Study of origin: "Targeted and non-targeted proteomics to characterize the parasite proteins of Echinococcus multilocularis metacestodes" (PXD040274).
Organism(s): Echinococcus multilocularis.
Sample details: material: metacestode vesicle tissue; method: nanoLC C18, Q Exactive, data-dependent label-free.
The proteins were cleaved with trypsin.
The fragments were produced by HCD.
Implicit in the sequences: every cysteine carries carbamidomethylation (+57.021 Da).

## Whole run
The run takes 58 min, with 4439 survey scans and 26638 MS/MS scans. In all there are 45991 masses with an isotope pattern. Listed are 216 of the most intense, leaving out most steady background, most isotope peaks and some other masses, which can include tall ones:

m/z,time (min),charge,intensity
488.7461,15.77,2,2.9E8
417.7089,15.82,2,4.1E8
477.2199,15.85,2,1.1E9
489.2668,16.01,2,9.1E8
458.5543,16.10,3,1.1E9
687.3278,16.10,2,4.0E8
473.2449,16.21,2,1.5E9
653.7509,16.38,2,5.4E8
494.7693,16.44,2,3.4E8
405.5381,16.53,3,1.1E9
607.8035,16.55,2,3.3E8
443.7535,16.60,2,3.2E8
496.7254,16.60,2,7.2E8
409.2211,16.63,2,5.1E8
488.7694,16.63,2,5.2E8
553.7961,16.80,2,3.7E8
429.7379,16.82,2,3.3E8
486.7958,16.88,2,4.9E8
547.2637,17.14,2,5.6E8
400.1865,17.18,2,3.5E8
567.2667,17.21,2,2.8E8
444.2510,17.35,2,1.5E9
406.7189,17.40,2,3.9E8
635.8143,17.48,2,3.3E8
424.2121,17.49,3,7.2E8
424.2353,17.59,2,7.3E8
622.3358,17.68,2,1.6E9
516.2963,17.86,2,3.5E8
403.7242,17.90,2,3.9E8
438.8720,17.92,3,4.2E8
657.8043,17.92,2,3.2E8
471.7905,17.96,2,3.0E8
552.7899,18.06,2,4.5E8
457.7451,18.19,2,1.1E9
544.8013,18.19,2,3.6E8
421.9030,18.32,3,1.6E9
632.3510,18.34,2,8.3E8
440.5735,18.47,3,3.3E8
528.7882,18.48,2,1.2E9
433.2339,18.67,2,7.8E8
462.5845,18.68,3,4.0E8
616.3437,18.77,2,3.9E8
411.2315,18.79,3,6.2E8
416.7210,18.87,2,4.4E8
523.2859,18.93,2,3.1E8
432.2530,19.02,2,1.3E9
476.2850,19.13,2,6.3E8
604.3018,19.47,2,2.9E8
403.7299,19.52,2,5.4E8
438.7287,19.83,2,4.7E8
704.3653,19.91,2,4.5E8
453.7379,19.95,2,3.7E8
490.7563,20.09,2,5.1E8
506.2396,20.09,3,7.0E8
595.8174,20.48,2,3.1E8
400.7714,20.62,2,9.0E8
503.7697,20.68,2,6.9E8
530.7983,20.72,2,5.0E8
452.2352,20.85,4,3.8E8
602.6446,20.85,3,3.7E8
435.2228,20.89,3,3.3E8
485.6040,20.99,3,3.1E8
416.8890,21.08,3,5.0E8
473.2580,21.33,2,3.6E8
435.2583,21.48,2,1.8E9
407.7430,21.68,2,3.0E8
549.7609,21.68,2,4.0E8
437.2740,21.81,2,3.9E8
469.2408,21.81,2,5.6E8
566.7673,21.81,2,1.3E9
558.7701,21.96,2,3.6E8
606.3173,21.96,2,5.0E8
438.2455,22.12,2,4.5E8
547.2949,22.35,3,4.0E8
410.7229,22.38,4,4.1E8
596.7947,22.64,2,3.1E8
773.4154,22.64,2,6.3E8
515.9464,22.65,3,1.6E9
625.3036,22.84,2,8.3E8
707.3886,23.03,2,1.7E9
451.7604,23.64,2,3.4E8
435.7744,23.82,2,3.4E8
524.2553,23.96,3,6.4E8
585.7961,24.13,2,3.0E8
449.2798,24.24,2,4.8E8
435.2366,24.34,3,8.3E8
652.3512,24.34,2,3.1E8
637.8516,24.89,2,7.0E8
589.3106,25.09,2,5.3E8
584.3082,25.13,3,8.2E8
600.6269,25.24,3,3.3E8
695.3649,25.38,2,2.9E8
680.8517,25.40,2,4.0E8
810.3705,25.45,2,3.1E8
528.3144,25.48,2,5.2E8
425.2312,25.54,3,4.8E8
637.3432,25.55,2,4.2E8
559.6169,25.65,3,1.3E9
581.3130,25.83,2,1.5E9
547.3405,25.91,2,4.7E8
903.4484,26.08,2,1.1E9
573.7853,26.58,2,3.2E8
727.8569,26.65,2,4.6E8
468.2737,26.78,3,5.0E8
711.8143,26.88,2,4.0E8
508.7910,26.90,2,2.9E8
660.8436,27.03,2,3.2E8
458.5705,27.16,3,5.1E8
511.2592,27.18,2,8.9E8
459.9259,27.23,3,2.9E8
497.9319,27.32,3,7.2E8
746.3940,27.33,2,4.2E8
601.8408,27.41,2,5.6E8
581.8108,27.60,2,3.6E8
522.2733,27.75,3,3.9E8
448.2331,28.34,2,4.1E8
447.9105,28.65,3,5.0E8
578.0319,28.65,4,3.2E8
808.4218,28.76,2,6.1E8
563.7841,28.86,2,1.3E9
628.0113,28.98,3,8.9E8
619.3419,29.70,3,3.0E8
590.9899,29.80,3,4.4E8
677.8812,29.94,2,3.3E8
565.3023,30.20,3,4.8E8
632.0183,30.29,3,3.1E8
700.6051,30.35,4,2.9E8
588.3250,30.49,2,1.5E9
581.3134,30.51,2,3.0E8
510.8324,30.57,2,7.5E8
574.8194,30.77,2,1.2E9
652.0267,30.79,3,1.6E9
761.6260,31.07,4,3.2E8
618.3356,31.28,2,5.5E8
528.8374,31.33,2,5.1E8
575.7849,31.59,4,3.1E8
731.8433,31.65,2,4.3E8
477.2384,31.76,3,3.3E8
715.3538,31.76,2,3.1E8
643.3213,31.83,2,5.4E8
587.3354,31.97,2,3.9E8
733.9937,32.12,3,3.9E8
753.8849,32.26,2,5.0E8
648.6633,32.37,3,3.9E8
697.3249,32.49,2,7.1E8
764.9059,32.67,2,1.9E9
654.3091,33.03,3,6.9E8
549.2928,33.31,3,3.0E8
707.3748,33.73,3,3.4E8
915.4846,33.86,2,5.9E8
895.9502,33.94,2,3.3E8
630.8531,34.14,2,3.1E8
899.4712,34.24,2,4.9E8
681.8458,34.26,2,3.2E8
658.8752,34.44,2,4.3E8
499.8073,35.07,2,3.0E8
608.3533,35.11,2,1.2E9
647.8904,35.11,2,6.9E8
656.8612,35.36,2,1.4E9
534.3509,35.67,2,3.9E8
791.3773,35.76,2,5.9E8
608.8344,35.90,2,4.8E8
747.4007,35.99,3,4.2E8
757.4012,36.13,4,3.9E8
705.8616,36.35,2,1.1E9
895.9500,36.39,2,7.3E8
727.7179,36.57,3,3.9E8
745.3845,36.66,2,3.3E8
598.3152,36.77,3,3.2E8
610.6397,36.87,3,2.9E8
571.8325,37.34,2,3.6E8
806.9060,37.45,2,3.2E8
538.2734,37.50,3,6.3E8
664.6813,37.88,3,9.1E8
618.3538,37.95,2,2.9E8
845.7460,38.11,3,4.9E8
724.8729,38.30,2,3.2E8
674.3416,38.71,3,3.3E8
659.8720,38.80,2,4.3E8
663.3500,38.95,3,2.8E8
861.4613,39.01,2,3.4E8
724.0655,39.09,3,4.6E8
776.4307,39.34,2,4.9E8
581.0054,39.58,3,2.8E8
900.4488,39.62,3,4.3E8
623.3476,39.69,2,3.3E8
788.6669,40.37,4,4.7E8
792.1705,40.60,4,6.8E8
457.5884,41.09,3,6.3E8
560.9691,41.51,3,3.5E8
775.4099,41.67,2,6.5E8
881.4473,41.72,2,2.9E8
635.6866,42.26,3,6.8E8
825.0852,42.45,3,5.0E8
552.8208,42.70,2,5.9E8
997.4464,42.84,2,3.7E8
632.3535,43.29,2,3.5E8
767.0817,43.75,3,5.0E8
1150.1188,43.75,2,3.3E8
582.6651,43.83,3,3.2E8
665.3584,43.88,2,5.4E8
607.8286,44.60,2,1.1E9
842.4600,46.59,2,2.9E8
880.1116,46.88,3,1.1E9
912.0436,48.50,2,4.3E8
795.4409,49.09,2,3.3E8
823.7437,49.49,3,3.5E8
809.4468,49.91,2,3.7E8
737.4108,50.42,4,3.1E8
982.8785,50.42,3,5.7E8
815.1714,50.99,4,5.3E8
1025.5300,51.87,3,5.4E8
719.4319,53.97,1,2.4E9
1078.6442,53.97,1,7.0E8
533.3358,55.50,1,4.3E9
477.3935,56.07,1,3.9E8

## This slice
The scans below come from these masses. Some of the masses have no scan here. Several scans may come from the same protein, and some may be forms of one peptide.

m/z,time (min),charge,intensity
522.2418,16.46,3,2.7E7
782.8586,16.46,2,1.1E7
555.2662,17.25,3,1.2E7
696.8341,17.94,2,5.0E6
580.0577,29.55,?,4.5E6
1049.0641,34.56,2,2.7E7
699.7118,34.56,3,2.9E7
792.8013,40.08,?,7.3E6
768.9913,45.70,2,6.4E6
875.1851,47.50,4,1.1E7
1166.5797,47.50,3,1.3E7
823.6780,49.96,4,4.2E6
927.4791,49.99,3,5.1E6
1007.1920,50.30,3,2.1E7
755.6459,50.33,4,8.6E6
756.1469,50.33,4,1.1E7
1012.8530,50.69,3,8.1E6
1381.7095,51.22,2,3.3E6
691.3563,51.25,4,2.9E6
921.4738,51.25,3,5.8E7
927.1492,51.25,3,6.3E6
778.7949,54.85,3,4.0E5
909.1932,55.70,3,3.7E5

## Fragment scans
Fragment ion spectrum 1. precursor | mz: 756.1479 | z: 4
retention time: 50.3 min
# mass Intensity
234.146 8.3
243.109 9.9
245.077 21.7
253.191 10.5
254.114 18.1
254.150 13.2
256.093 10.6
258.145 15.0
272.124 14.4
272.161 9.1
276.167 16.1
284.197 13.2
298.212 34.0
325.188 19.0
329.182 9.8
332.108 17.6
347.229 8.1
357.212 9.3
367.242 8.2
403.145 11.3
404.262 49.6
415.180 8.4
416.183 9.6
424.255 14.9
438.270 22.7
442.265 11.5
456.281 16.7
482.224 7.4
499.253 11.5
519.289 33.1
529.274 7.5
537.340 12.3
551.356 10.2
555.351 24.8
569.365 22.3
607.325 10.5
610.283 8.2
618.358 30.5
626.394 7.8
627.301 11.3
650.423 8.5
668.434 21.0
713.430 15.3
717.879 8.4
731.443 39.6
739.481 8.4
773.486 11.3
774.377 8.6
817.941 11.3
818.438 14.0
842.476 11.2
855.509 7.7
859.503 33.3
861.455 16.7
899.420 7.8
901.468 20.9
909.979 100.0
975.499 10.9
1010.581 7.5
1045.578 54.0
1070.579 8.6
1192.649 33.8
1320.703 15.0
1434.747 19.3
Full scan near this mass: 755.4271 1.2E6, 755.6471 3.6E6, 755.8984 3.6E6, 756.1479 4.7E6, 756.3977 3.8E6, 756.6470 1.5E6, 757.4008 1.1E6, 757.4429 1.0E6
Putative peptide: LALLSAVASDEMPSSLNQFWQLVDKTR isolated at M+2
Posterior probability: 99%
Alternative assignments: none close
What each peak is: 243.109 = NQ internal, 245.077 = DE internal, 254.114 = PSS-H2O internal, 254.150 = LSA-H2O internal, 258.145 = SAV internal, 272.124 = PSS internal, 272.161 = LSA internal, 276.167 = y2, 298.212 = b3, 329.182 = SAVA internal, 332.108 = SDE internal, 403.145 = ASDE internal, 404.262 = y3, 456.281 = LVDK internal, 499.253 = PSSLN internal, 519.289 = y4, 551.356 = b6-H2O, 569.365 = b6, 618.358 = y5, 650.423 = b7-H2O, 668.434 = b7, 713.430 = y6-H2O, 717.879 = y11(2+), 731.443 = y6, 817.941 = y13(2+), 818.438 = y13(2+) M+1, 842.476 = y7-NH3, 859.503 = y7, 861.455 = y14(2+), 901.468 = y15-NH3(2+), 909.979 = y15(2+), 975.499 = y16(2+), 1045.578 = y8, 1070.579 = b11, 1192.649 = y9, 1320.703 = y10, 1434.747 = y11

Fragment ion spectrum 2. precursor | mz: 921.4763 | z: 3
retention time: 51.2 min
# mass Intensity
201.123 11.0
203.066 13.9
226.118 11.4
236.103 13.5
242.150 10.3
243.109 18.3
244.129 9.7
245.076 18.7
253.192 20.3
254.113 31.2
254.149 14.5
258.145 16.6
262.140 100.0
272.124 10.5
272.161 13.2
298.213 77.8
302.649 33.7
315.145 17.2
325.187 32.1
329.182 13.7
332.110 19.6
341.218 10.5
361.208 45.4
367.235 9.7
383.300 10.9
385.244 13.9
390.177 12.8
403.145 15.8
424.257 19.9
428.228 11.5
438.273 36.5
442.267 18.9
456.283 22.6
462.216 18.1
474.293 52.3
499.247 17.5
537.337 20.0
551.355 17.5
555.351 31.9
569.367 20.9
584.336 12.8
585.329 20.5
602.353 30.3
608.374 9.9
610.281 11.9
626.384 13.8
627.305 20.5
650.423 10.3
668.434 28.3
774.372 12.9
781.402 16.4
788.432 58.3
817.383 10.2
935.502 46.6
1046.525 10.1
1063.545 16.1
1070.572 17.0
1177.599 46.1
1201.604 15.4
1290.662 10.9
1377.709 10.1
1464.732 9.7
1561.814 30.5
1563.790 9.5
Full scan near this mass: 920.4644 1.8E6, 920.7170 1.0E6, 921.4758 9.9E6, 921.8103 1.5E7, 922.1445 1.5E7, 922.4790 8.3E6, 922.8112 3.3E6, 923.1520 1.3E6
Putative peptide: LALLSAVASDEMPSSLNQFWQLVDK
Posterior probability: 98%
Alternative assignments: none close
What each peak is: 201.123 = LS internal, 203.066 = SD internal, 242.150 = QL internal, 243.109 = NQ internal, 244.129 = y2-H2O, 245.076 = DE internal, 254.113 = PSS-H2O internal, 254.149 = LSA-H2O internal, 258.145 = SAV internal, 262.140 = y2, 272.124 = PSS internal, 272.161 = LSA internal, 298.213 = b3, 315.145 = WQ internal, 329.182 = SAVA internal, 332.110 = SDE internal, 341.218 = QLV internal, 361.208 = y3, 385.244 = ALLS internal, 390.177 = NQF internal, 403.145 = ASDE internal, 428.228 = WQL internal, 456.283 = y4-H2O, 462.216 = QFW internal, 474.293 = y4, 499.247 = PSSLN internal, 551.355 = b6-H2O, 569.367 = b6, 584.336 = y5-H2O, 585.329 = y5-NH3, 602.353 = y5, 650.423 = b7-H2O, 668.434 = b7, 781.402 = y13(2+), 788.432 = y6, 935.502 = y7, 1046.525 = y8-NH3, 1063.545 = y8, 1070.572 = b11, 1177.599 = y9, 1201.604 = b12, 1377.709 = y11, 1464.732 = y12, 1561.814 = y13

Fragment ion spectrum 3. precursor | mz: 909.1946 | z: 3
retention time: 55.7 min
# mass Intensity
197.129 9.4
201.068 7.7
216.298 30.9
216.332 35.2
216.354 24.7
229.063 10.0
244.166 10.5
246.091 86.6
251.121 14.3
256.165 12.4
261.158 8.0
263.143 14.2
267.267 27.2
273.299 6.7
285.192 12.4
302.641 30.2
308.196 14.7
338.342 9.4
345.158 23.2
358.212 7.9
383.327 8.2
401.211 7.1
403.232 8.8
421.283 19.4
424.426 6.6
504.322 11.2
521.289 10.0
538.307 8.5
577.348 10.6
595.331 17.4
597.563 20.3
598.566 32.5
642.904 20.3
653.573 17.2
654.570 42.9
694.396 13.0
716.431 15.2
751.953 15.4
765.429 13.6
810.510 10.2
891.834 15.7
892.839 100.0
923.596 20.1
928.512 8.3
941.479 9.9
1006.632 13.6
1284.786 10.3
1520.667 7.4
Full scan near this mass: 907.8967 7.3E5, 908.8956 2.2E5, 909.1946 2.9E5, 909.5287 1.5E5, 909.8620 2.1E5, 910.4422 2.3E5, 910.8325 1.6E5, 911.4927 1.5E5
Putative peptide: MNVPPIIYLLITFLFALAVGKFML isolated at M+1
Posterior probability: 90%
Alternative assignments: none close
What each peak is: 229.063 = b2-NH3, 246.091 = b2, 256.165 = ALA internal, 263.143 = y2, 285.192 = VGK internal, 308.196 = PPI internal, 345.158 = b3, 403.232 = FALA internal, 421.283 = PPII internal, 521.289 = y4-NH3, 538.307 = y4, 595.331 = y5, 694.396 = y6, 765.429 = b7, 928.512 = b8

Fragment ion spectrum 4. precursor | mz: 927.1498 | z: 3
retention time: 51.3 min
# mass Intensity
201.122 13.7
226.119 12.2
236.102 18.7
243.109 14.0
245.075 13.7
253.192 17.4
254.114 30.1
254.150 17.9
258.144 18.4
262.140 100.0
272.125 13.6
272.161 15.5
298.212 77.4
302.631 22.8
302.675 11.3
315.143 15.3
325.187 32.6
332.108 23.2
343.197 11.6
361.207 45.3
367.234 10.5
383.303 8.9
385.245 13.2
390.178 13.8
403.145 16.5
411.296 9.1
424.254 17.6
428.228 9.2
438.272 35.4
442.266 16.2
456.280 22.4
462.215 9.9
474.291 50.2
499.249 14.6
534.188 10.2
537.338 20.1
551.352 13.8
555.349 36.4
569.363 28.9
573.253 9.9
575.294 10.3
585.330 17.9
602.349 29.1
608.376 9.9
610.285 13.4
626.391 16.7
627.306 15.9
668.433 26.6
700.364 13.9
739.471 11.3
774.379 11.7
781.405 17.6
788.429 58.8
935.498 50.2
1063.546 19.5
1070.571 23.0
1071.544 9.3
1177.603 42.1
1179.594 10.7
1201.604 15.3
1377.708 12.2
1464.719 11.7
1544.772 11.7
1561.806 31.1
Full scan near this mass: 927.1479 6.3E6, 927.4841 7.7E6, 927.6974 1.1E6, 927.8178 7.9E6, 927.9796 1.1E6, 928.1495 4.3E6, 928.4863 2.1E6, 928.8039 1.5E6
Putative peptide: LALLSAVASDEM(ox)PSSLNQFWQLVDK isolated at M+1
Posterior probability: 90%
Alternative assignments: none close
What each peak is: 201.122 = LS internal, 243.109 = NQ internal, 245.075 = DE internal, 254.114 = PSS-H2O internal, 254.150 = LSA-H2O internal, 258.144 = SAV internal, 262.140 = y2, 272.125 = PSS internal, 272.161 = LSA internal, 298.212 = b3, 315.143 = WQ internal, 332.108 = SDE internal, 343.197 = y3-H2O, 361.207 = y3, 383.303 = a4, 385.245 = ALLS internal, 390.178 = NQF internal, 403.145 = ASDE internal, 411.296 = b4, 428.228 = WQL internal, 456.280 = y4-H2O, 462.215 = QFW internal, 474.291 = y4, 499.249 = PSSLN internal, 551.352 = b6-H2O, 569.363 = b6, 575.294 = FWQL internal, 602.349 = y5, 627.306 = PSSLNQ internal, 668.433 = b7, 739.471 = b8, 781.405 = y13(2+), 788.429 = y6, 935.498 = y7, 1063.546 = y8, 1070.571 = b11, 1177.603 = y9, 1377.708 = y11, 1544.772 = y13-NH3, 1561.806 = y13

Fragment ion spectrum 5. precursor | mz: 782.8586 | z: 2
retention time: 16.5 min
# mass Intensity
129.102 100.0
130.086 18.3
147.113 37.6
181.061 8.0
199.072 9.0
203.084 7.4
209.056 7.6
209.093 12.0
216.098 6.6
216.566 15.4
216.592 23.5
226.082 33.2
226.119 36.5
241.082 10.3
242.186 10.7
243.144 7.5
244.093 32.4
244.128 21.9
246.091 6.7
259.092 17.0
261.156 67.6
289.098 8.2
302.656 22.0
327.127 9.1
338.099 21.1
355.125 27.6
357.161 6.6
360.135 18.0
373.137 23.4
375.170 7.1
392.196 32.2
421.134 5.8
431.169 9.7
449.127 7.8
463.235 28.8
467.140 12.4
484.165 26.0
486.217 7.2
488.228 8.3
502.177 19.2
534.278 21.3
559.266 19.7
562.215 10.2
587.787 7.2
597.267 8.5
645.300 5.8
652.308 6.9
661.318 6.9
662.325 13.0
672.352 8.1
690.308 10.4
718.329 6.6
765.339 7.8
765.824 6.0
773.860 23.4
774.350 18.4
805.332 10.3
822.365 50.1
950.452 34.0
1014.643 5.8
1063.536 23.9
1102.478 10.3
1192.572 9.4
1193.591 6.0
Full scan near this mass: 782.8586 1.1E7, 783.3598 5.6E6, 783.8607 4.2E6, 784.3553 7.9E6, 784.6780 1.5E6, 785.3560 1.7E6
Putative peptide: ENEELKCQAAMNK
Posterior probability: 99%
Alternative assignments: none close
What each peak is: 129.102 = y1-H2O, 130.086 = y1-NH3, 147.113 = y1, 203.084 = AM internal, 216.098 = a2, 226.082 = b2-H2O, 241.082 = EE-H2O internal, 242.186 = LK internal, 243.144 = y2-H2O, 244.093 = b2, 244.128 = y2-NH3, 246.091 = MN internal, 259.092 = EE internal, 261.156 = y2, 289.098 = CQ internal, 355.125 = b3-H2O, 360.135 = CQA internal, 373.137 = b3, 375.170 = y3-NH3, 392.196 = y3, 431.169 = CQAA internal, 463.235 = y4, 484.165 = b4-H2O, 486.217 = NEEL internal, 488.228 = KCQA internal, 502.177 = b4, 534.278 = y5, 587.787 = y10-H2O(2+), 645.300 = y6-NH3, 652.308 = y11-H2O(2+), 661.318 = y11(2+), 662.325 = y6, 718.329 = y12(2+), 773.860 = precursor-H2O(2+), 774.350 = precursor-NH3(2+), 805.332 = y7-NH3, 822.365 = y7, 950.452 = y8, 1063.536 = y9, 1102.478 = b9, 1192.572 = y10

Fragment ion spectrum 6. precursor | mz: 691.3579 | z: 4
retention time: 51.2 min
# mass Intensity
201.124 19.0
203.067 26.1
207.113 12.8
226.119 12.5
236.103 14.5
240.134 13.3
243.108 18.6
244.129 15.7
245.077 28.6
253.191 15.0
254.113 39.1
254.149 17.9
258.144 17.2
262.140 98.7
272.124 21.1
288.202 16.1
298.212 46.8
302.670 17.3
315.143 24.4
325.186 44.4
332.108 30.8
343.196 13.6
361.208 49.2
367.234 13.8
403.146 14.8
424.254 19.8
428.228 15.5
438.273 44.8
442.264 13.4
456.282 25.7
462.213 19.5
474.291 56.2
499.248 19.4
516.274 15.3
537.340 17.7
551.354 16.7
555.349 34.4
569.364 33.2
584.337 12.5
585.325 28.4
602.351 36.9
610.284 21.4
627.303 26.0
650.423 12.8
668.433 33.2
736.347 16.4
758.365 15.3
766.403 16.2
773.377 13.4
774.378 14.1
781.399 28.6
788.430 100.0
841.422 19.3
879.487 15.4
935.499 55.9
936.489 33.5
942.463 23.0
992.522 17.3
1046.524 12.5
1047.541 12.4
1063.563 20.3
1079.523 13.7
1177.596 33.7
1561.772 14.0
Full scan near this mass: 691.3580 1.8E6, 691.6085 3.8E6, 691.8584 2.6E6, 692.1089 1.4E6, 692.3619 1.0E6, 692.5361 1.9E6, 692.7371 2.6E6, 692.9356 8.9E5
The same neutral mass as scan 2, in a different charge state and at about the same time. Recurring here: scan 2's y3, y4, y5, y6, y7, y8, y9 and y13(2+).
Putative peptide: LALLSAVASDEMPSSLNQFWQLVDK
Posterior probability: 99%
Alternative assignments: none close
What each peak is: 201.124 = LS internal, 203.067 = SD internal, 240.134 = SAV-H2O internal, 243.108 = NQ internal, 244.129 = y2-H2O, 245.077 = DE internal, 254.113 = PSS-H2O internal, 258.144 = SAV internal, 262.140 = y2, 272.124 = PSS internal, 298.212 = b3, 315.143 = WQ internal, 332.108 = SDE internal, 343.196 = y3-H2O, 361.208 = y3, 403.146 = ASDE internal, 428.228 = WQL internal, 456.282 = y4-H2O, 462.213 = QFW internal, 474.291 = y4, 499.248 = PSSLN internal, 551.354 = b6-H2O, 569.364 = b6, 584.337 = y5-H2O, 585.325 = y5-NH3, 602.351 = y5, 650.423 = b7-H2O, 668.433 = b7, 781.399 = y13(2+), 788.430 = y6, 935.499 = y7, 1046.524 = y8-NH3, 1063.563 = y8, 1177.596 = y9

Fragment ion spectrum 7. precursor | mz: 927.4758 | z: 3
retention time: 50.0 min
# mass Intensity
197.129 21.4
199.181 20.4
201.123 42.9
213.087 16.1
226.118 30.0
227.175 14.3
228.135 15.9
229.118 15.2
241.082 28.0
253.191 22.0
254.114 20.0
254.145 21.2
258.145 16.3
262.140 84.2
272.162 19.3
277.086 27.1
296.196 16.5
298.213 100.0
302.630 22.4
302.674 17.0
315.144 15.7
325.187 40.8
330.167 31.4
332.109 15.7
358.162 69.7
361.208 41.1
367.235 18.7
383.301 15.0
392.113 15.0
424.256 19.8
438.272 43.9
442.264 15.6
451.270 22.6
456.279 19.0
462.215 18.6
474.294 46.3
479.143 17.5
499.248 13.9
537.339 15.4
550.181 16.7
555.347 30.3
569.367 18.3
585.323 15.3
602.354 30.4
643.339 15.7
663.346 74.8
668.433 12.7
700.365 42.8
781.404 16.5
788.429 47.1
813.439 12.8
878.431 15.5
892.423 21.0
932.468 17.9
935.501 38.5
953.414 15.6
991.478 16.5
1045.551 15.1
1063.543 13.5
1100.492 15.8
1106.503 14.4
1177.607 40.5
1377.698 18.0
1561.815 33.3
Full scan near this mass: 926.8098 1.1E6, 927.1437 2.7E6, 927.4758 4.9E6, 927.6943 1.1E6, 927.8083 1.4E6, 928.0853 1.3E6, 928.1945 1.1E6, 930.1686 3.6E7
Putative peptide: LALLSAVASDEM(ox)PSSLNQFWQLVDK isolated at M+2
Posterior probability: 99%
Alternative assignments: none close
What each peak is: 258.145 = SAV internal, 262.140 = y2, 272.162 = LSA internal, 298.213 = b3, 332.109 = SDE internal, 361.208 = y3, 392.113 = DEM(ox) internal, 456.279 = y4-H2O, 462.215 = QFW internal, 474.294 = y4, 479.143 = SDEM(ox) internal, 499.248 = PSSLN internal, 569.367 = b6, 585.323 = y5-NH3, 602.354 = y5, 668.433 = b7, 781.404 = y13(2+), 788.429 = y6, 935.501 = y7, 1045.551 = y8-H2O, 1063.543 = y8, 1177.607 = y9, 1377.698 = y11, 1561.815 = y13

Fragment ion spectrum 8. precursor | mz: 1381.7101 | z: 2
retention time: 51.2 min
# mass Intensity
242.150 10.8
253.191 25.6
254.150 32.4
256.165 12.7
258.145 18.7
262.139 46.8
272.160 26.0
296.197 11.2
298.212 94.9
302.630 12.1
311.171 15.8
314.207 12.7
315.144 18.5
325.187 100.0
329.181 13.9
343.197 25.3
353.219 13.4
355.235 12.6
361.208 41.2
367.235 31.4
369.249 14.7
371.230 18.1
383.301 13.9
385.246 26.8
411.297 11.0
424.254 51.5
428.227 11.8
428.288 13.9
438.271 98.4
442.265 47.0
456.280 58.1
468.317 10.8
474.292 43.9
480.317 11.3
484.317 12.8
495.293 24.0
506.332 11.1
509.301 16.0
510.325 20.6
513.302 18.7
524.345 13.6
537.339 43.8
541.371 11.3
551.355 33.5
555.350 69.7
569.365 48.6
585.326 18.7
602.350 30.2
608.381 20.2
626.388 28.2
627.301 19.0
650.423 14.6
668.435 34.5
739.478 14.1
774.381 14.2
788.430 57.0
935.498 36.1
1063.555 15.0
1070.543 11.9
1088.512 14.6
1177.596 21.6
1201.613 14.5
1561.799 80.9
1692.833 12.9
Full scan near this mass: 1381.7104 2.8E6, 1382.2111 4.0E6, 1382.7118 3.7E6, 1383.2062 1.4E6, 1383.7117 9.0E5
The same neutral mass as scan 2, in a different charge state and at about the same time. The peaks in common include that scan's y3, y4, y5, y6, y7, y8, y9 and y13.
Putative peptide: LALLSAVASDEMPSSLNQFWQLVDK
Posterior probability: 99%
Alternative assignments: none close
What each peak is: 242.150 = QL internal, 254.150 = LSA-H2O internal, 258.145 = SAV internal, 262.139 = y2, 272.160 = LSA internal, 296.197 = LLS-H2O internal, 298.212 = b3, 314.207 = LLS internal, 315.144 = WQ internal, 329.181 = SAVA internal, 343.197 = y3-H2O, 361.208 = y3, 371.230 = LSAV internal, 383.301 = a4, 385.246 = ALLS internal, 411.297 = b4, 428.227 = WQL internal, 456.280 = y4-H2O, 474.292 = y4, 480.317 = b5-H2O, 541.371 = a6, 551.355 = b6-H2O, 569.365 = b6, 585.326 = y5-NH3, 602.350 = y5, 650.423 = b7-H2O, 668.435 = b7, 739.478 = b8, 788.430 = y6, 935.498 = y7, 1063.555 = y8, 1088.512 = y19-H2O(2+), 1177.596 = y9, 1201.613 = b12, 1561.799 = y13, 1692.833 = y14

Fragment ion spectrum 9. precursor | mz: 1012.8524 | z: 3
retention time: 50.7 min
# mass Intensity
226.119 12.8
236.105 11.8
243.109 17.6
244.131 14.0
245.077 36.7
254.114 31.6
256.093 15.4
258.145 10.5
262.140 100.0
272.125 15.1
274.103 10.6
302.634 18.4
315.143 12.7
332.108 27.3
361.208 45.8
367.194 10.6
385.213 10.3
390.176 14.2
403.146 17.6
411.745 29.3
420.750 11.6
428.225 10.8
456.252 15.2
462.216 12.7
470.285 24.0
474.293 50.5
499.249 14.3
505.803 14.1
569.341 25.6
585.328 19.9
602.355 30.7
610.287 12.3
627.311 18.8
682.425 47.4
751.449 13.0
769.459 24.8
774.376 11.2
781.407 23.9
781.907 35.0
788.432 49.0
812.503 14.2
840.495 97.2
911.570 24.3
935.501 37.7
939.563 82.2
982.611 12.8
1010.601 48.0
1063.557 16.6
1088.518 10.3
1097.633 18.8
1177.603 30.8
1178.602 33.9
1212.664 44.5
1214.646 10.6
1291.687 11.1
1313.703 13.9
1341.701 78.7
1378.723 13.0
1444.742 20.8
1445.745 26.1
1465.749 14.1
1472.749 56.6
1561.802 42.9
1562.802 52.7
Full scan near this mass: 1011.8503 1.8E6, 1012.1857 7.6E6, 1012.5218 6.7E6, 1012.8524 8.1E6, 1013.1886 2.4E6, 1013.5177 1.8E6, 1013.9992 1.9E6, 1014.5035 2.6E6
Putative peptide: DRLALLSAVASDEMPSSLNQFWQLVDK isolated at M+3
Posterior probability: 98%
Alternative assignments: none close
What each peak is: 243.109 = NQ internal, 244.131 = y2-H2O, 245.077 = DE internal, 254.114 = PSS-H2O internal, 256.093 = ASD-H2O internal, 258.145 = SAV internal, 262.140 = y2, 272.125 = PSS internal, 274.103 = ASD internal, 315.143 = WQ internal, 332.108 = SDE internal, 361.208 = y3, 390.176 = NQF internal, 403.146 = ASDE internal, 411.745 = b8-H2O(2+), 420.750 = b8(2+), 456.252 = b4, 462.216 = QFW internal, 470.285 = b9(2+), 474.293 = y4, 499.249 = PSSLN internal, 505.803 = b10(2+), 569.341 = b5, 585.328 = y5-NH3, 602.355 = y5, 627.311 = PSSLNQ internal, 682.425 = b6, 751.449 = b7-H2O, 769.459 = b7, 781.407 = y13(2+), 781.907 = y13(2+) M+1, 788.432 = y6, 812.503 = a8, 840.495 = b8, 911.570 = a9, 935.501 = y7, 939.563 = b9, 982.611 = a10, 1010.601 = b10, 1063.557 = y8, 1088.518 = y19-H2O(2+), 1097.633 = b11, 1177.603 = y9, 1178.602 = y9 M+1, 1212.664 = b12, 1313.703 = a13, 1341.701 = b13, 1444.742 = a14, 1445.745 = a14 M+1, 1472.749 = b14, 1561.802 = y13, 1562.802 = y13 M+1

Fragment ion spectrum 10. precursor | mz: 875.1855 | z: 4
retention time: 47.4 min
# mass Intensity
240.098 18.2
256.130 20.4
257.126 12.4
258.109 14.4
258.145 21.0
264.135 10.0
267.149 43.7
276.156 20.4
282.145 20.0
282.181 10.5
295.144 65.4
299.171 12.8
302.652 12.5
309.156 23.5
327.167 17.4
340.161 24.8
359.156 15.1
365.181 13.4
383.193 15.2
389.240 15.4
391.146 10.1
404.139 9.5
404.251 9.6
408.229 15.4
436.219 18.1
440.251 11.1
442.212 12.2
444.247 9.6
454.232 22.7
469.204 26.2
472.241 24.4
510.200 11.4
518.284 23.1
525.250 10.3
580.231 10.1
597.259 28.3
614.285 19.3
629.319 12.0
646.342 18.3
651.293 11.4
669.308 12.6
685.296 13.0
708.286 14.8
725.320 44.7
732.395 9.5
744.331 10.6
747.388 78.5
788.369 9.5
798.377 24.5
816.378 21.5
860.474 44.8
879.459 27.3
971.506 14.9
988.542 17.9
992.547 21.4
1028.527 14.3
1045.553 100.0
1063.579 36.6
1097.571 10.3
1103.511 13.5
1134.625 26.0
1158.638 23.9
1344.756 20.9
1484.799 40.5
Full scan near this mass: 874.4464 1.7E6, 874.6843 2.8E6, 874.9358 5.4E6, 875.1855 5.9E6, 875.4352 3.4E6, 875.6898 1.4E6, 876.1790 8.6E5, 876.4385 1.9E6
Putative peptide: FFICTFPNQEQQPTTTAPASALGQLTQEIEK isolated at M+2
Posterior probability: 95%
Alternative assignments: none close
What each peak is: 240.098 = QE-H2O internal, 256.130 = PAS internal, 257.126 = QQ internal, 258.109 = QE internal, 258.145 = y2-H2O, 267.149 = a2, 276.156 = y2, 295.144 = b2, 299.171 = LGQ internal, 309.156 = QPT-H2O internal, 327.167 = QPT internal, 340.161 = PNQ internal, 359.156 = TQE internal, 389.240 = y3, 408.229 = b3, 440.251 = PASAL internal, 469.204 = PNQE internal, 472.241 = LTQE internal, 518.284 = y4, 629.319 = y5-NH3, 646.342 = y5, 651.293 = b5-H2O, 669.308 = b5, 725.320 = PNQEQQ internal, 747.388 = y6, 816.378 = b6, 860.474 = y7, 971.506 = y8-NH3, 988.542 = y8, 1028.527 = y9-NH3, 1045.553 = y9, 1097.571 = y21-H2O(2+), 1158.638 = y10, 1484.799 = y14

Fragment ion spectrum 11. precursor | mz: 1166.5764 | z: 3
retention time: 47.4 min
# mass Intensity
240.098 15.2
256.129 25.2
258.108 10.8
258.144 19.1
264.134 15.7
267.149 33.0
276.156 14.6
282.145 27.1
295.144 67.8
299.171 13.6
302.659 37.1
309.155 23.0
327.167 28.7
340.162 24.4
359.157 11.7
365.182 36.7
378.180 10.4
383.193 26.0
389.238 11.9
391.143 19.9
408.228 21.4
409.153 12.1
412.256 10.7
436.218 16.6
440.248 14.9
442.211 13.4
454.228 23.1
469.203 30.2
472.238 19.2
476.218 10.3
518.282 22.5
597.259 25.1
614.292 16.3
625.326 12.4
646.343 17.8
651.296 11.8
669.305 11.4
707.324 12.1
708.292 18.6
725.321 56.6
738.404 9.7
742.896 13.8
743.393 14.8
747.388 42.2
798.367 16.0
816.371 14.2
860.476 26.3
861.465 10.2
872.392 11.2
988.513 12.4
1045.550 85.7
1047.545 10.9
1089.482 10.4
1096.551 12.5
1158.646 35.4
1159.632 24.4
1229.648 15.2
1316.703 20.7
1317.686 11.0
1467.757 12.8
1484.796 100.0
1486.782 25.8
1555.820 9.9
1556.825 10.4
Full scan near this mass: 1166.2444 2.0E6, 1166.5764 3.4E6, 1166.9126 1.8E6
Putative peptide: FFICTFPNQEQQPTTTAPASALGQLTQEIEK isolated at M+2
Posterior probability: 90%
Alternative assignments: none close
What each peak is: 240.098 = QE-H2O internal, 256.129 = PAS internal, 258.108 = QE internal, 258.144 = y2-H2O, 267.149 = a2, 276.156 = y2, 295.144 = b2, 299.171 = LGQ internal, 309.155 = QPT-H2O internal, 327.167 = QPT internal, 340.162 = PNQ internal, 359.157 = TQE internal, 389.238 = y3, 391.143 = CTF-H2O internal, 408.228 = b3, 409.153 = CTF internal, 412.256 = LGQL internal, 440.248 = PASAL internal, 469.203 = PNQE internal, 472.238 = LTQE internal, 518.282 = y4, 597.259 = PNQEQ internal, 646.343 = y5, 651.296 = b5-H2O, 669.305 = b5, 725.321 = PNQEQQ internal, 742.896 = y14(2+), 743.393 = y14(2+) M+1, 747.388 = y6, 798.367 = b6-H2O, 816.371 = b6, 860.476 = y7, 1045.550 = y9, 1158.646 = y10, 1316.703 = y12, 1467.757 = y14-NH3, 1484.796 = y14, 1555.820 = y15, 1556.825 = y15 M+1

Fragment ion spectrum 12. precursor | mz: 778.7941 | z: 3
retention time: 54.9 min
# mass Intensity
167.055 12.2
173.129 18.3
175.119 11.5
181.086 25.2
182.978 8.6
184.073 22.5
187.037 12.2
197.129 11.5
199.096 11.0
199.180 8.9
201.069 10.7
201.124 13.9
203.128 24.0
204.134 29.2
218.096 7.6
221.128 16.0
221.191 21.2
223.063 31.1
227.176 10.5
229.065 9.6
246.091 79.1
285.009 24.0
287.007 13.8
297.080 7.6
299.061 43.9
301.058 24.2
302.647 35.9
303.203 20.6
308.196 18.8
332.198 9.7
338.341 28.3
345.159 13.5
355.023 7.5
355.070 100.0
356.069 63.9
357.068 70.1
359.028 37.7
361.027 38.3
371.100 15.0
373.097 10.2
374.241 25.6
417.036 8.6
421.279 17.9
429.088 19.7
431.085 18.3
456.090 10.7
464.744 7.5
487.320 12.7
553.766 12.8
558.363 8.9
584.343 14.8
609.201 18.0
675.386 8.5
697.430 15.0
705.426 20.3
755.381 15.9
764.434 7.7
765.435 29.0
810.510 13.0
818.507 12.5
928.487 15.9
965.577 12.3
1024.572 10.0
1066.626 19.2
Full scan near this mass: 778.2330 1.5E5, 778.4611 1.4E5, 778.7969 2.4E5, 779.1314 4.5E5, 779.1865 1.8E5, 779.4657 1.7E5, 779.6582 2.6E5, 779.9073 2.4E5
Putative peptide: MNVPPIIYLLITFLFALAVGK isolated at M+1
Posterior probability: 99%
Alternative assignments: none close
What each peak is: 204.134 = y2, 218.096 = a2, 229.065 = b2-NH3, 246.091 = b2, 303.203 = y3, 308.196 = PPI internal, 332.198 = LFA internal, 345.159 = b3, 374.241 = y4, 421.279 = PPII internal, 487.320 = y5, 558.363 = y6, 584.343 = PPIIY internal, 697.430 = PPIIYL internal, 705.426 = y7, 765.435 = b7, 818.507 = y8, 928.487 = b8, 965.577 = y9, 1024.572 = b9-NH3, 1066.626 = y10

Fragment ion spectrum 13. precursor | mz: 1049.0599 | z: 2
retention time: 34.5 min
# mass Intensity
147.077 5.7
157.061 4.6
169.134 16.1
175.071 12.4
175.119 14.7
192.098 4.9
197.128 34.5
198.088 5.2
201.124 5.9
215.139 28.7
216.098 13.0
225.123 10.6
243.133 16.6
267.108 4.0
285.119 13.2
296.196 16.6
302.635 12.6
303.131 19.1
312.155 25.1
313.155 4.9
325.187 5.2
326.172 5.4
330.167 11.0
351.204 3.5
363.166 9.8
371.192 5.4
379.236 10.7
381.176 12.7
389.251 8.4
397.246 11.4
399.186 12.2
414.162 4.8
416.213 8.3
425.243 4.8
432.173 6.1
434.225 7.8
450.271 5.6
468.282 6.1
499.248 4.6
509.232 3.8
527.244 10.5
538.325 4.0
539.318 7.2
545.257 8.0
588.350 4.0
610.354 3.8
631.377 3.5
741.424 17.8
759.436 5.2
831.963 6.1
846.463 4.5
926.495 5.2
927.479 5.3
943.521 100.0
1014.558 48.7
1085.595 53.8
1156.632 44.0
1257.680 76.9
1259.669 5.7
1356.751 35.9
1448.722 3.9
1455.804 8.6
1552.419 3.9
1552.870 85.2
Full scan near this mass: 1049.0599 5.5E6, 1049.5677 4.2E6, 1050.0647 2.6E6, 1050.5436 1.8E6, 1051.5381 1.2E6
Putative peptide: EISSQPVVTAAAPSGALETLR
Posterior probability: 99%
Alternative assignments: none close
What each peak is: 147.077 = SS-CO internal, 157.061 = SS-H2O internal, 169.134 = PV-CO internal, 175.071 = SS internal, 175.119 = y1, 197.128 = PV internal, 198.088 = SQ-H2O internal, 201.124 = IS internal, 215.139 = a2, 216.098 = SQ internal, 225.123 = b2-H2O, 243.133 = b2, 285.119 = SSQ-H2O internal, 296.196 = PVV internal, 303.131 = SSQ internal, 312.155 = b3-H2O, 325.187 = QPV internal, 330.167 = b3, 371.192 = GALE internal, 389.251 = y3, 397.246 = PVVT internal, 399.186 = b4-H2O, 416.213 = ISSQ internal, 468.282 = PVVTA internal, 527.244 = b5-H2O, 539.318 = PVVTAA internal, 545.257 = b5, 631.377 = y5, 741.424 = y7-H2O, 759.436 = y7, 831.963 = y17-H2O(2+), 846.463 = y8, 926.495 = y9-NH3, 943.521 = y9, 1014.558 = y10, 1085.595 = y11, 1156.632 = y12, 1257.680 = y13, 1356.751 = y14, 1455.804 = y15, 1552.870 = y16

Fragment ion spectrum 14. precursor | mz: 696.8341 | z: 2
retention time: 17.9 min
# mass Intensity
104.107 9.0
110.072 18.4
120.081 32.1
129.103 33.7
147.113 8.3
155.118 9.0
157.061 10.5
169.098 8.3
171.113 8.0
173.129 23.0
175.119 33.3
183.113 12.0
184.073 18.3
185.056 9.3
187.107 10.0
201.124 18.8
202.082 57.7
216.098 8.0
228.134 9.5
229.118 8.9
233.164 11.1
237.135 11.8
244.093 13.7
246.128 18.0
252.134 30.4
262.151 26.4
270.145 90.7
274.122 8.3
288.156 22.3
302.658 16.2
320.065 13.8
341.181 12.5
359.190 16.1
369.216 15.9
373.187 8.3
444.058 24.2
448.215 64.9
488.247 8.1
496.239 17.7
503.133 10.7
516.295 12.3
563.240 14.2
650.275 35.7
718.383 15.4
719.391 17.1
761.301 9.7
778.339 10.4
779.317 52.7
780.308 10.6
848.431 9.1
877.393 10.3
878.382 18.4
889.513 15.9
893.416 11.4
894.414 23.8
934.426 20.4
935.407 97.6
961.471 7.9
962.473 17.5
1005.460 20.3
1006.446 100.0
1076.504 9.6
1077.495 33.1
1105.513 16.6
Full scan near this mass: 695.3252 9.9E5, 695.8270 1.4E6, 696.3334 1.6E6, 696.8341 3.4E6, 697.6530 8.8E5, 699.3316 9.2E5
Putative peptide: VSTVAGVESN(deam)GESR
Posterior probability: 99%
Alternative assignments: none close
What each peak is: 169.098 = b2-H2O, 171.113 = VA internal, 173.129 = TV-CO internal, 175.119 = y1, 183.113 = TV-H2O internal, 187.107 = b2, 201.124 = TV internal, 228.134 = VAG internal, 229.118 = VE internal, 262.151 = y2, 270.145 = b3-H2O, 288.156 = b3, 359.190 = STVA internal, 369.216 = b4-H2O, 373.187 = y3-H2O, 448.215 = y4, 563.240 = y5, 650.275 = y6, 761.301 = y7-H2O, 779.317 = y7, 878.382 = y8, 935.407 = y9, 1006.446 = y10, 1105.513 = y11

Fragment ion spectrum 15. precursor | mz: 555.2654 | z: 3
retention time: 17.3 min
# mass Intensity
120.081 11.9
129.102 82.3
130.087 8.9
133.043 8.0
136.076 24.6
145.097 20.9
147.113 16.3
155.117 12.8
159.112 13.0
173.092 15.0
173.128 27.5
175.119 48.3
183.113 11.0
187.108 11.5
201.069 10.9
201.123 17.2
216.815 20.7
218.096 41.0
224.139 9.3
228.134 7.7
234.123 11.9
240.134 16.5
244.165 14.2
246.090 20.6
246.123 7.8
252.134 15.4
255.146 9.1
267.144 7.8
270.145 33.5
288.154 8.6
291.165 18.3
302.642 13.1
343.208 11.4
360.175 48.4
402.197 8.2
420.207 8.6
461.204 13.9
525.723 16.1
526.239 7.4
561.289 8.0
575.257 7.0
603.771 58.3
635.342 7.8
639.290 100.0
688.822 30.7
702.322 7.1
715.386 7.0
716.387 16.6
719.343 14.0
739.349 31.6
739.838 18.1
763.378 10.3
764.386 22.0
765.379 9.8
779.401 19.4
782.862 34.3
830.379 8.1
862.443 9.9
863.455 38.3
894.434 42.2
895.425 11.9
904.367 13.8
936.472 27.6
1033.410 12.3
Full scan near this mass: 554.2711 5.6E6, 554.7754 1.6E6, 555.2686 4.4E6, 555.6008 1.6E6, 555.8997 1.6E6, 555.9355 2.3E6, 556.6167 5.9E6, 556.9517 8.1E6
Against scan 14, this peptide measures about 271.12 Da heavier. Shared peaks include scan 14's b2, b3 and y1. Moved by the same mass: that scan's y4 to 719.343 (y6 here).
Putative peptide: VSTVAGVESN(deam)GESRDR
Posterior probability: 99%
Alternative assignments: none close
What each peak is: 159.112 = a2, 175.119 = y1, 187.108 = b2, 228.134 = VAG internal, 267.144 = y4(2+), 270.145 = b3-H2O, 288.154 = b3, 360.175 = y6(2+), 461.204 = y8(2+), 525.723 = y9(2+), 575.257 = y10(2+), 603.771 = y11(2+), 639.290 = y12(2+), 688.822 = y13(2+), 702.322 = y6-NH3, 719.343 = y6, 739.349 = y14(2+), 782.862 = y15(2+), 904.367 = y8-NH3, 1033.410 = y9-NH3

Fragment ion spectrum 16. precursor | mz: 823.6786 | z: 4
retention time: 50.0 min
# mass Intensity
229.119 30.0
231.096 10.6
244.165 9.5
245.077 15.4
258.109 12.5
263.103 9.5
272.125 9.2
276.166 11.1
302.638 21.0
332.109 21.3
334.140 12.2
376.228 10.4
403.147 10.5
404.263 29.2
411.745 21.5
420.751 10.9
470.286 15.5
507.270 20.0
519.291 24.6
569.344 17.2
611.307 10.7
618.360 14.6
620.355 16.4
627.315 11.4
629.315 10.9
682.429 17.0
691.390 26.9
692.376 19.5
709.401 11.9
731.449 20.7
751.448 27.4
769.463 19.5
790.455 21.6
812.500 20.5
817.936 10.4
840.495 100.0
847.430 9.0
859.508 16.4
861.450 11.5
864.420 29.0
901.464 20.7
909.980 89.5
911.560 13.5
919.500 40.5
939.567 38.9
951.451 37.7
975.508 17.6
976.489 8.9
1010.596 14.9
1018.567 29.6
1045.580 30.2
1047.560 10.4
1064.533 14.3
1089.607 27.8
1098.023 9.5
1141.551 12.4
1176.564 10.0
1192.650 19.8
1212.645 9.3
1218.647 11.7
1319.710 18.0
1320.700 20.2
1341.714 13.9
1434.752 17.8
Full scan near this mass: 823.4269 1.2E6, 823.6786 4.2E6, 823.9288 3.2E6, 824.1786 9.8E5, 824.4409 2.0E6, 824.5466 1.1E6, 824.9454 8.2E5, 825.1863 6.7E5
Putative peptide: DRLALLSAVASDEMPSSLNQFWQLVDKTR isolated at M+1
Posterior probability: 99%
Alternative assignments: none close
What each peak is: 245.077 = DE internal, 272.125 = PSS internal, 276.166 = y2, 332.109 = SDE internal, 376.228 = b7-H2O(2+), 403.147 = ASDE internal, 404.263 = y3, 411.745 = b8-H2O(2+), 420.751 = b8(2+), 470.286 = b9(2+), 519.291 = y4, 569.344 = b5, 618.360 = y5, 627.315 = PSSLNQ internal, 682.429 = b6, 731.449 = y6, 751.448 = b7-H2O, 769.463 = b7, 812.500 = a8, 817.936 = y13(2+), 840.495 = b8, 859.508 = y7, 861.450 = y14(2+), 901.464 = y15-NH3(2+), 909.980 = y15(2+), 939.567 = b9, 975.508 = y16(2+), 1010.596 = b10, 1045.580 = y8, 1176.564 = y20(2+), 1192.650 = y9, 1212.645 = b12, 1320.700 = y10, 1341.714 = b13, 1434.752 = y11

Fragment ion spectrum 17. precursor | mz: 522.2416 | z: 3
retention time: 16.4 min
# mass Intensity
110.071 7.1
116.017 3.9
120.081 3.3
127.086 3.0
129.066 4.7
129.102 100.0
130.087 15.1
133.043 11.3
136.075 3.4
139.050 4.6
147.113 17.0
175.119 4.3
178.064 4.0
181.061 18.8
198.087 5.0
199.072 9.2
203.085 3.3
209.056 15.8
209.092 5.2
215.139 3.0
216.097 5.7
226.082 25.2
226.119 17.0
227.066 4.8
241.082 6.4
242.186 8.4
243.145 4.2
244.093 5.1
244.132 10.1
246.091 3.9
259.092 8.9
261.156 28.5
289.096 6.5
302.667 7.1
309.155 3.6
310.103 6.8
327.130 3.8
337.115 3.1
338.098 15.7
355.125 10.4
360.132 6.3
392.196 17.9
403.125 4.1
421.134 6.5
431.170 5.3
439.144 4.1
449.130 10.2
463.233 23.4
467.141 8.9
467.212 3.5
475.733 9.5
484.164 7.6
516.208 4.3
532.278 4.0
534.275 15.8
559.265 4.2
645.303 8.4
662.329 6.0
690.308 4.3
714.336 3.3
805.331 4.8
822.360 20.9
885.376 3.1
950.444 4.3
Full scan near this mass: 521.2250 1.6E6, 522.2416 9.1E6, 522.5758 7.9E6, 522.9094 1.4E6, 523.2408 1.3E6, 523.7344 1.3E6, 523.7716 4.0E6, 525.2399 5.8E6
The same neutral mass as scan 5, at another charge and at about the same time. The peaks in common include scan 5's b2, y1, y2, y3, y4, y5, y6 and y7.
Putative peptide: ENEELKCQAAMNK
Posterior probability: 99%
Alternative assignments: none close
What each peak is: 129.102 = y1-H2O, 130.087 = y1-NH3, 133.043 = immonium C(cam), 147.113 = y1, 203.085 = AM internal, 216.097 = a2, 226.082 = b2-H2O, 227.066 = b2-NH3, 241.082 = EE-H2O internal, 242.186 = LK internal, 243.145 = y2-H2O, 244.093 = b2, 244.132 = y2-NH3, 246.091 = MN internal, 259.092 = EE internal, 261.156 = y2, 289.096 = CQ internal, 355.125 = b3-H2O, 360.132 = CQA internal, 392.196 = y3, 431.170 = CQAA internal, 463.233 = y4, 475.733 = y8(2+), 484.164 = b4-H2O, 532.278 = y9(2+), 534.275 = y5, 645.303 = y6-NH3, 662.329 = y6, 805.331 = y7-NH3, 822.360 = y7, 885.376 = b7-H2O

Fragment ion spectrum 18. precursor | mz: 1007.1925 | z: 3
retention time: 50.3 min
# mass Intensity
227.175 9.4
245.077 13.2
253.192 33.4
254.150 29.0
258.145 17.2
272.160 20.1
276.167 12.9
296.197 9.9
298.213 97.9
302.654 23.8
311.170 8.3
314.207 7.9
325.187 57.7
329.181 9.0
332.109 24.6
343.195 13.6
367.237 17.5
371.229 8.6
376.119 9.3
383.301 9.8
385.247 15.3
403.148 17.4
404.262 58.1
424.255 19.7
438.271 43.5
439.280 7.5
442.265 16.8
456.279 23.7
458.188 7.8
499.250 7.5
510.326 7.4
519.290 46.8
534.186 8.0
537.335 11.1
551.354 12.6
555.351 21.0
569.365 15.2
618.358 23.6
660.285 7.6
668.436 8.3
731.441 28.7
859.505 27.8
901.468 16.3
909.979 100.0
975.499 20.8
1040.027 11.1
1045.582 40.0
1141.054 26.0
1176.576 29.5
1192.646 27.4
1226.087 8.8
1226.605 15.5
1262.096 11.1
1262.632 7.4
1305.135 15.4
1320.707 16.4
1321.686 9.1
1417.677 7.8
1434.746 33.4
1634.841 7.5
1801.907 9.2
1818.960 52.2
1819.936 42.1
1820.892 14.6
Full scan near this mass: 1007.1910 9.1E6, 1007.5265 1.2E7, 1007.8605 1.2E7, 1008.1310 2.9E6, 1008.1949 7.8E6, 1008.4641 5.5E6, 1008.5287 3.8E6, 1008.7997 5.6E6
Compared with scan 2, the neutral mass is about 257.15 Da heavier. Recurring here: scan 2's b3, b6 and b7. Moved by the same mass: scan 2's y2 to 519.290 (y4 here), y3 to 618.358 (y5 here), y4 to 731.441 (y6 here), y5 to 859.505 (y7 here), y6 to 1045.582 (y8 here).
Putative peptide: LALLSAVASDEMPSSLNQFWQLVDKTR
Posterior probability: 99%
Alternative assignments: none close
What each peak is: 227.175 = LL internal, 245.077 = DE internal, 254.150 = LSA-H2O internal, 258.145 = SAV internal, 272.160 = LSA internal, 276.167 = y2, 296.197 = LLS-H2O internal, 298.213 = b3, 314.207 = LLS internal, 329.181 = SAVA internal, 332.109 = SDE internal, 343.195 = VDK internal, 371.229 = LSAV internal, 376.119 = DEM internal, 385.247 = ALLS internal, 403.148 = ASDE internal, 404.262 = y3, 456.279 = LVDK internal, 499.250 = PSSLN internal, 519.290 = y4, 551.354 = b6-H2O, 569.365 = b6, 618.358 = y5, 668.436 = b7, 731.441 = y6, 859.505 = y7, 901.468 = y15-NH3(2+), 909.979 = y15(2+), 975.499 = y16(2+), 1040.027 = y17(2+), 1045.582 = y8, 1141.054 = y19(2+), 1176.576 = y20(2+), 1192.646 = y9, 1226.087 = y21(2+), 1305.135 = y23(2+), 1320.707 = y10, 1434.746 = y11, 1801.907 = y15-NH3, 1818.960 = y15

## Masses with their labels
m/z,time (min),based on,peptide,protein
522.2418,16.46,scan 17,ENEELKCQAAMNK,Vesicle associated membrane protein vamp (A0A068YJK7)
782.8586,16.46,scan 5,ENEELKCQAAMNK,Vesicle associated membrane protein vamp (A0A068YJK7)
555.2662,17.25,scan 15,VSTVAGVESN(deam)GESRDR,Vesicle associated membrane protein vamp (A0A068YJK7)
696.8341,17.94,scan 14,VSTVAGVESN(deam)GESR,Vesicle associated membrane protein vamp (A0A068YJK7)
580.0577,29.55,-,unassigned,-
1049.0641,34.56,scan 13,EISSQPVVTAAAPSGALETLR,Vesicle associated membrane protein vamp (A0A068YJK7)
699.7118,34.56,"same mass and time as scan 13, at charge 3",EISSQPVVTAAAPSGALETLR,Vesicle associated membrane protein vamp (A0A068YJK7)
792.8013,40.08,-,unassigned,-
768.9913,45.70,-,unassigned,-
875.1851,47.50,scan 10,FFICTFPNQEQQPTTTAPASALGQLTQEIEK isolated at M+2,Vesicle associated membrane protein vamp (A0A068YJK7)
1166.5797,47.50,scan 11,FFICTFPNQEQQPTTTAPASALGQLTQEIEK isolated at M+2,Vesicle associated membrane protein vamp (A0A068YJK7)
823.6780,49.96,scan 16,DRLALLSAVASDEMPSSLNQFWQLVDKTR isolated at M+1,Vesicle associated membrane protein vamp (A0A068YJK7)
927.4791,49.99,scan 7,LALLSAVASDEM(ox)PSSLNQFWQLVDK isolated at M+2,Vesicle associated membrane protein vamp (A0A068YJK7)
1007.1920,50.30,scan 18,LALLSAVASDEMPSSLNQFWQLVDKTR,Vesicle associated membrane protein vamp (A0A068YJK7)
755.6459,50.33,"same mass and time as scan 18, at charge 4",LALLSAVASDEMPSSLNQFWQLVDKTR,Vesicle associated membrane protein vamp (A0A068YJK7)
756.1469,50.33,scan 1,LALLSAVASDEMPSSLNQFWQLVDKTR isolated at M+2,Vesicle associated membrane protein vamp (A0A068YJK7)
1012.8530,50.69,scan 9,DRLALLSAVASDEMPSSLNQFWQLVDK isolated at M+3,Vesicle associated membrane protein vamp (A0A068YJK7)
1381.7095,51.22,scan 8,LALLSAVASDEMPSSLNQFWQLVDK,Vesicle associated membrane protein vamp (A0A068YJK7)
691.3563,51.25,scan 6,LALLSAVASDEMPSSLNQFWQLVDK,Vesicle associated membrane protein vamp (A0A068YJK7)
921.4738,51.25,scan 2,LALLSAVASDEMPSSLNQFWQLVDK,Vesicle associated membrane protein vamp (A0A068YJK7)
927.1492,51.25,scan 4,LALLSAVASDEM(ox)PSSLNQFWQLVDK isolated at M+1,Vesicle associated membrane protein vamp (A0A068YJK7)
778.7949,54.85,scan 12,MNVPPIIYLLITFLFALAVGK isolated at M+1,Vesicle associated membrane protein vamp (A0A068YJK7)
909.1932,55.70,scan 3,MNVPPIIYLLITFLFALAVGKFML isolated at M+1,Vesicle associated membrane protein vamp (A0A068YJK7)

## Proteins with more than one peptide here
- Scans 1, 2, 3, 4, 5, 6, 7, 8, 9, 10, 11, 12, 13, 14, 15, 16, 17 and 18: 11 peptides of Vesicle associated membrane protein vamp (EmuJ_001122200, A0A068YJK7). These scans cover residues 194-236, 241-271, 275-287 and 291-335 of its 335 residues.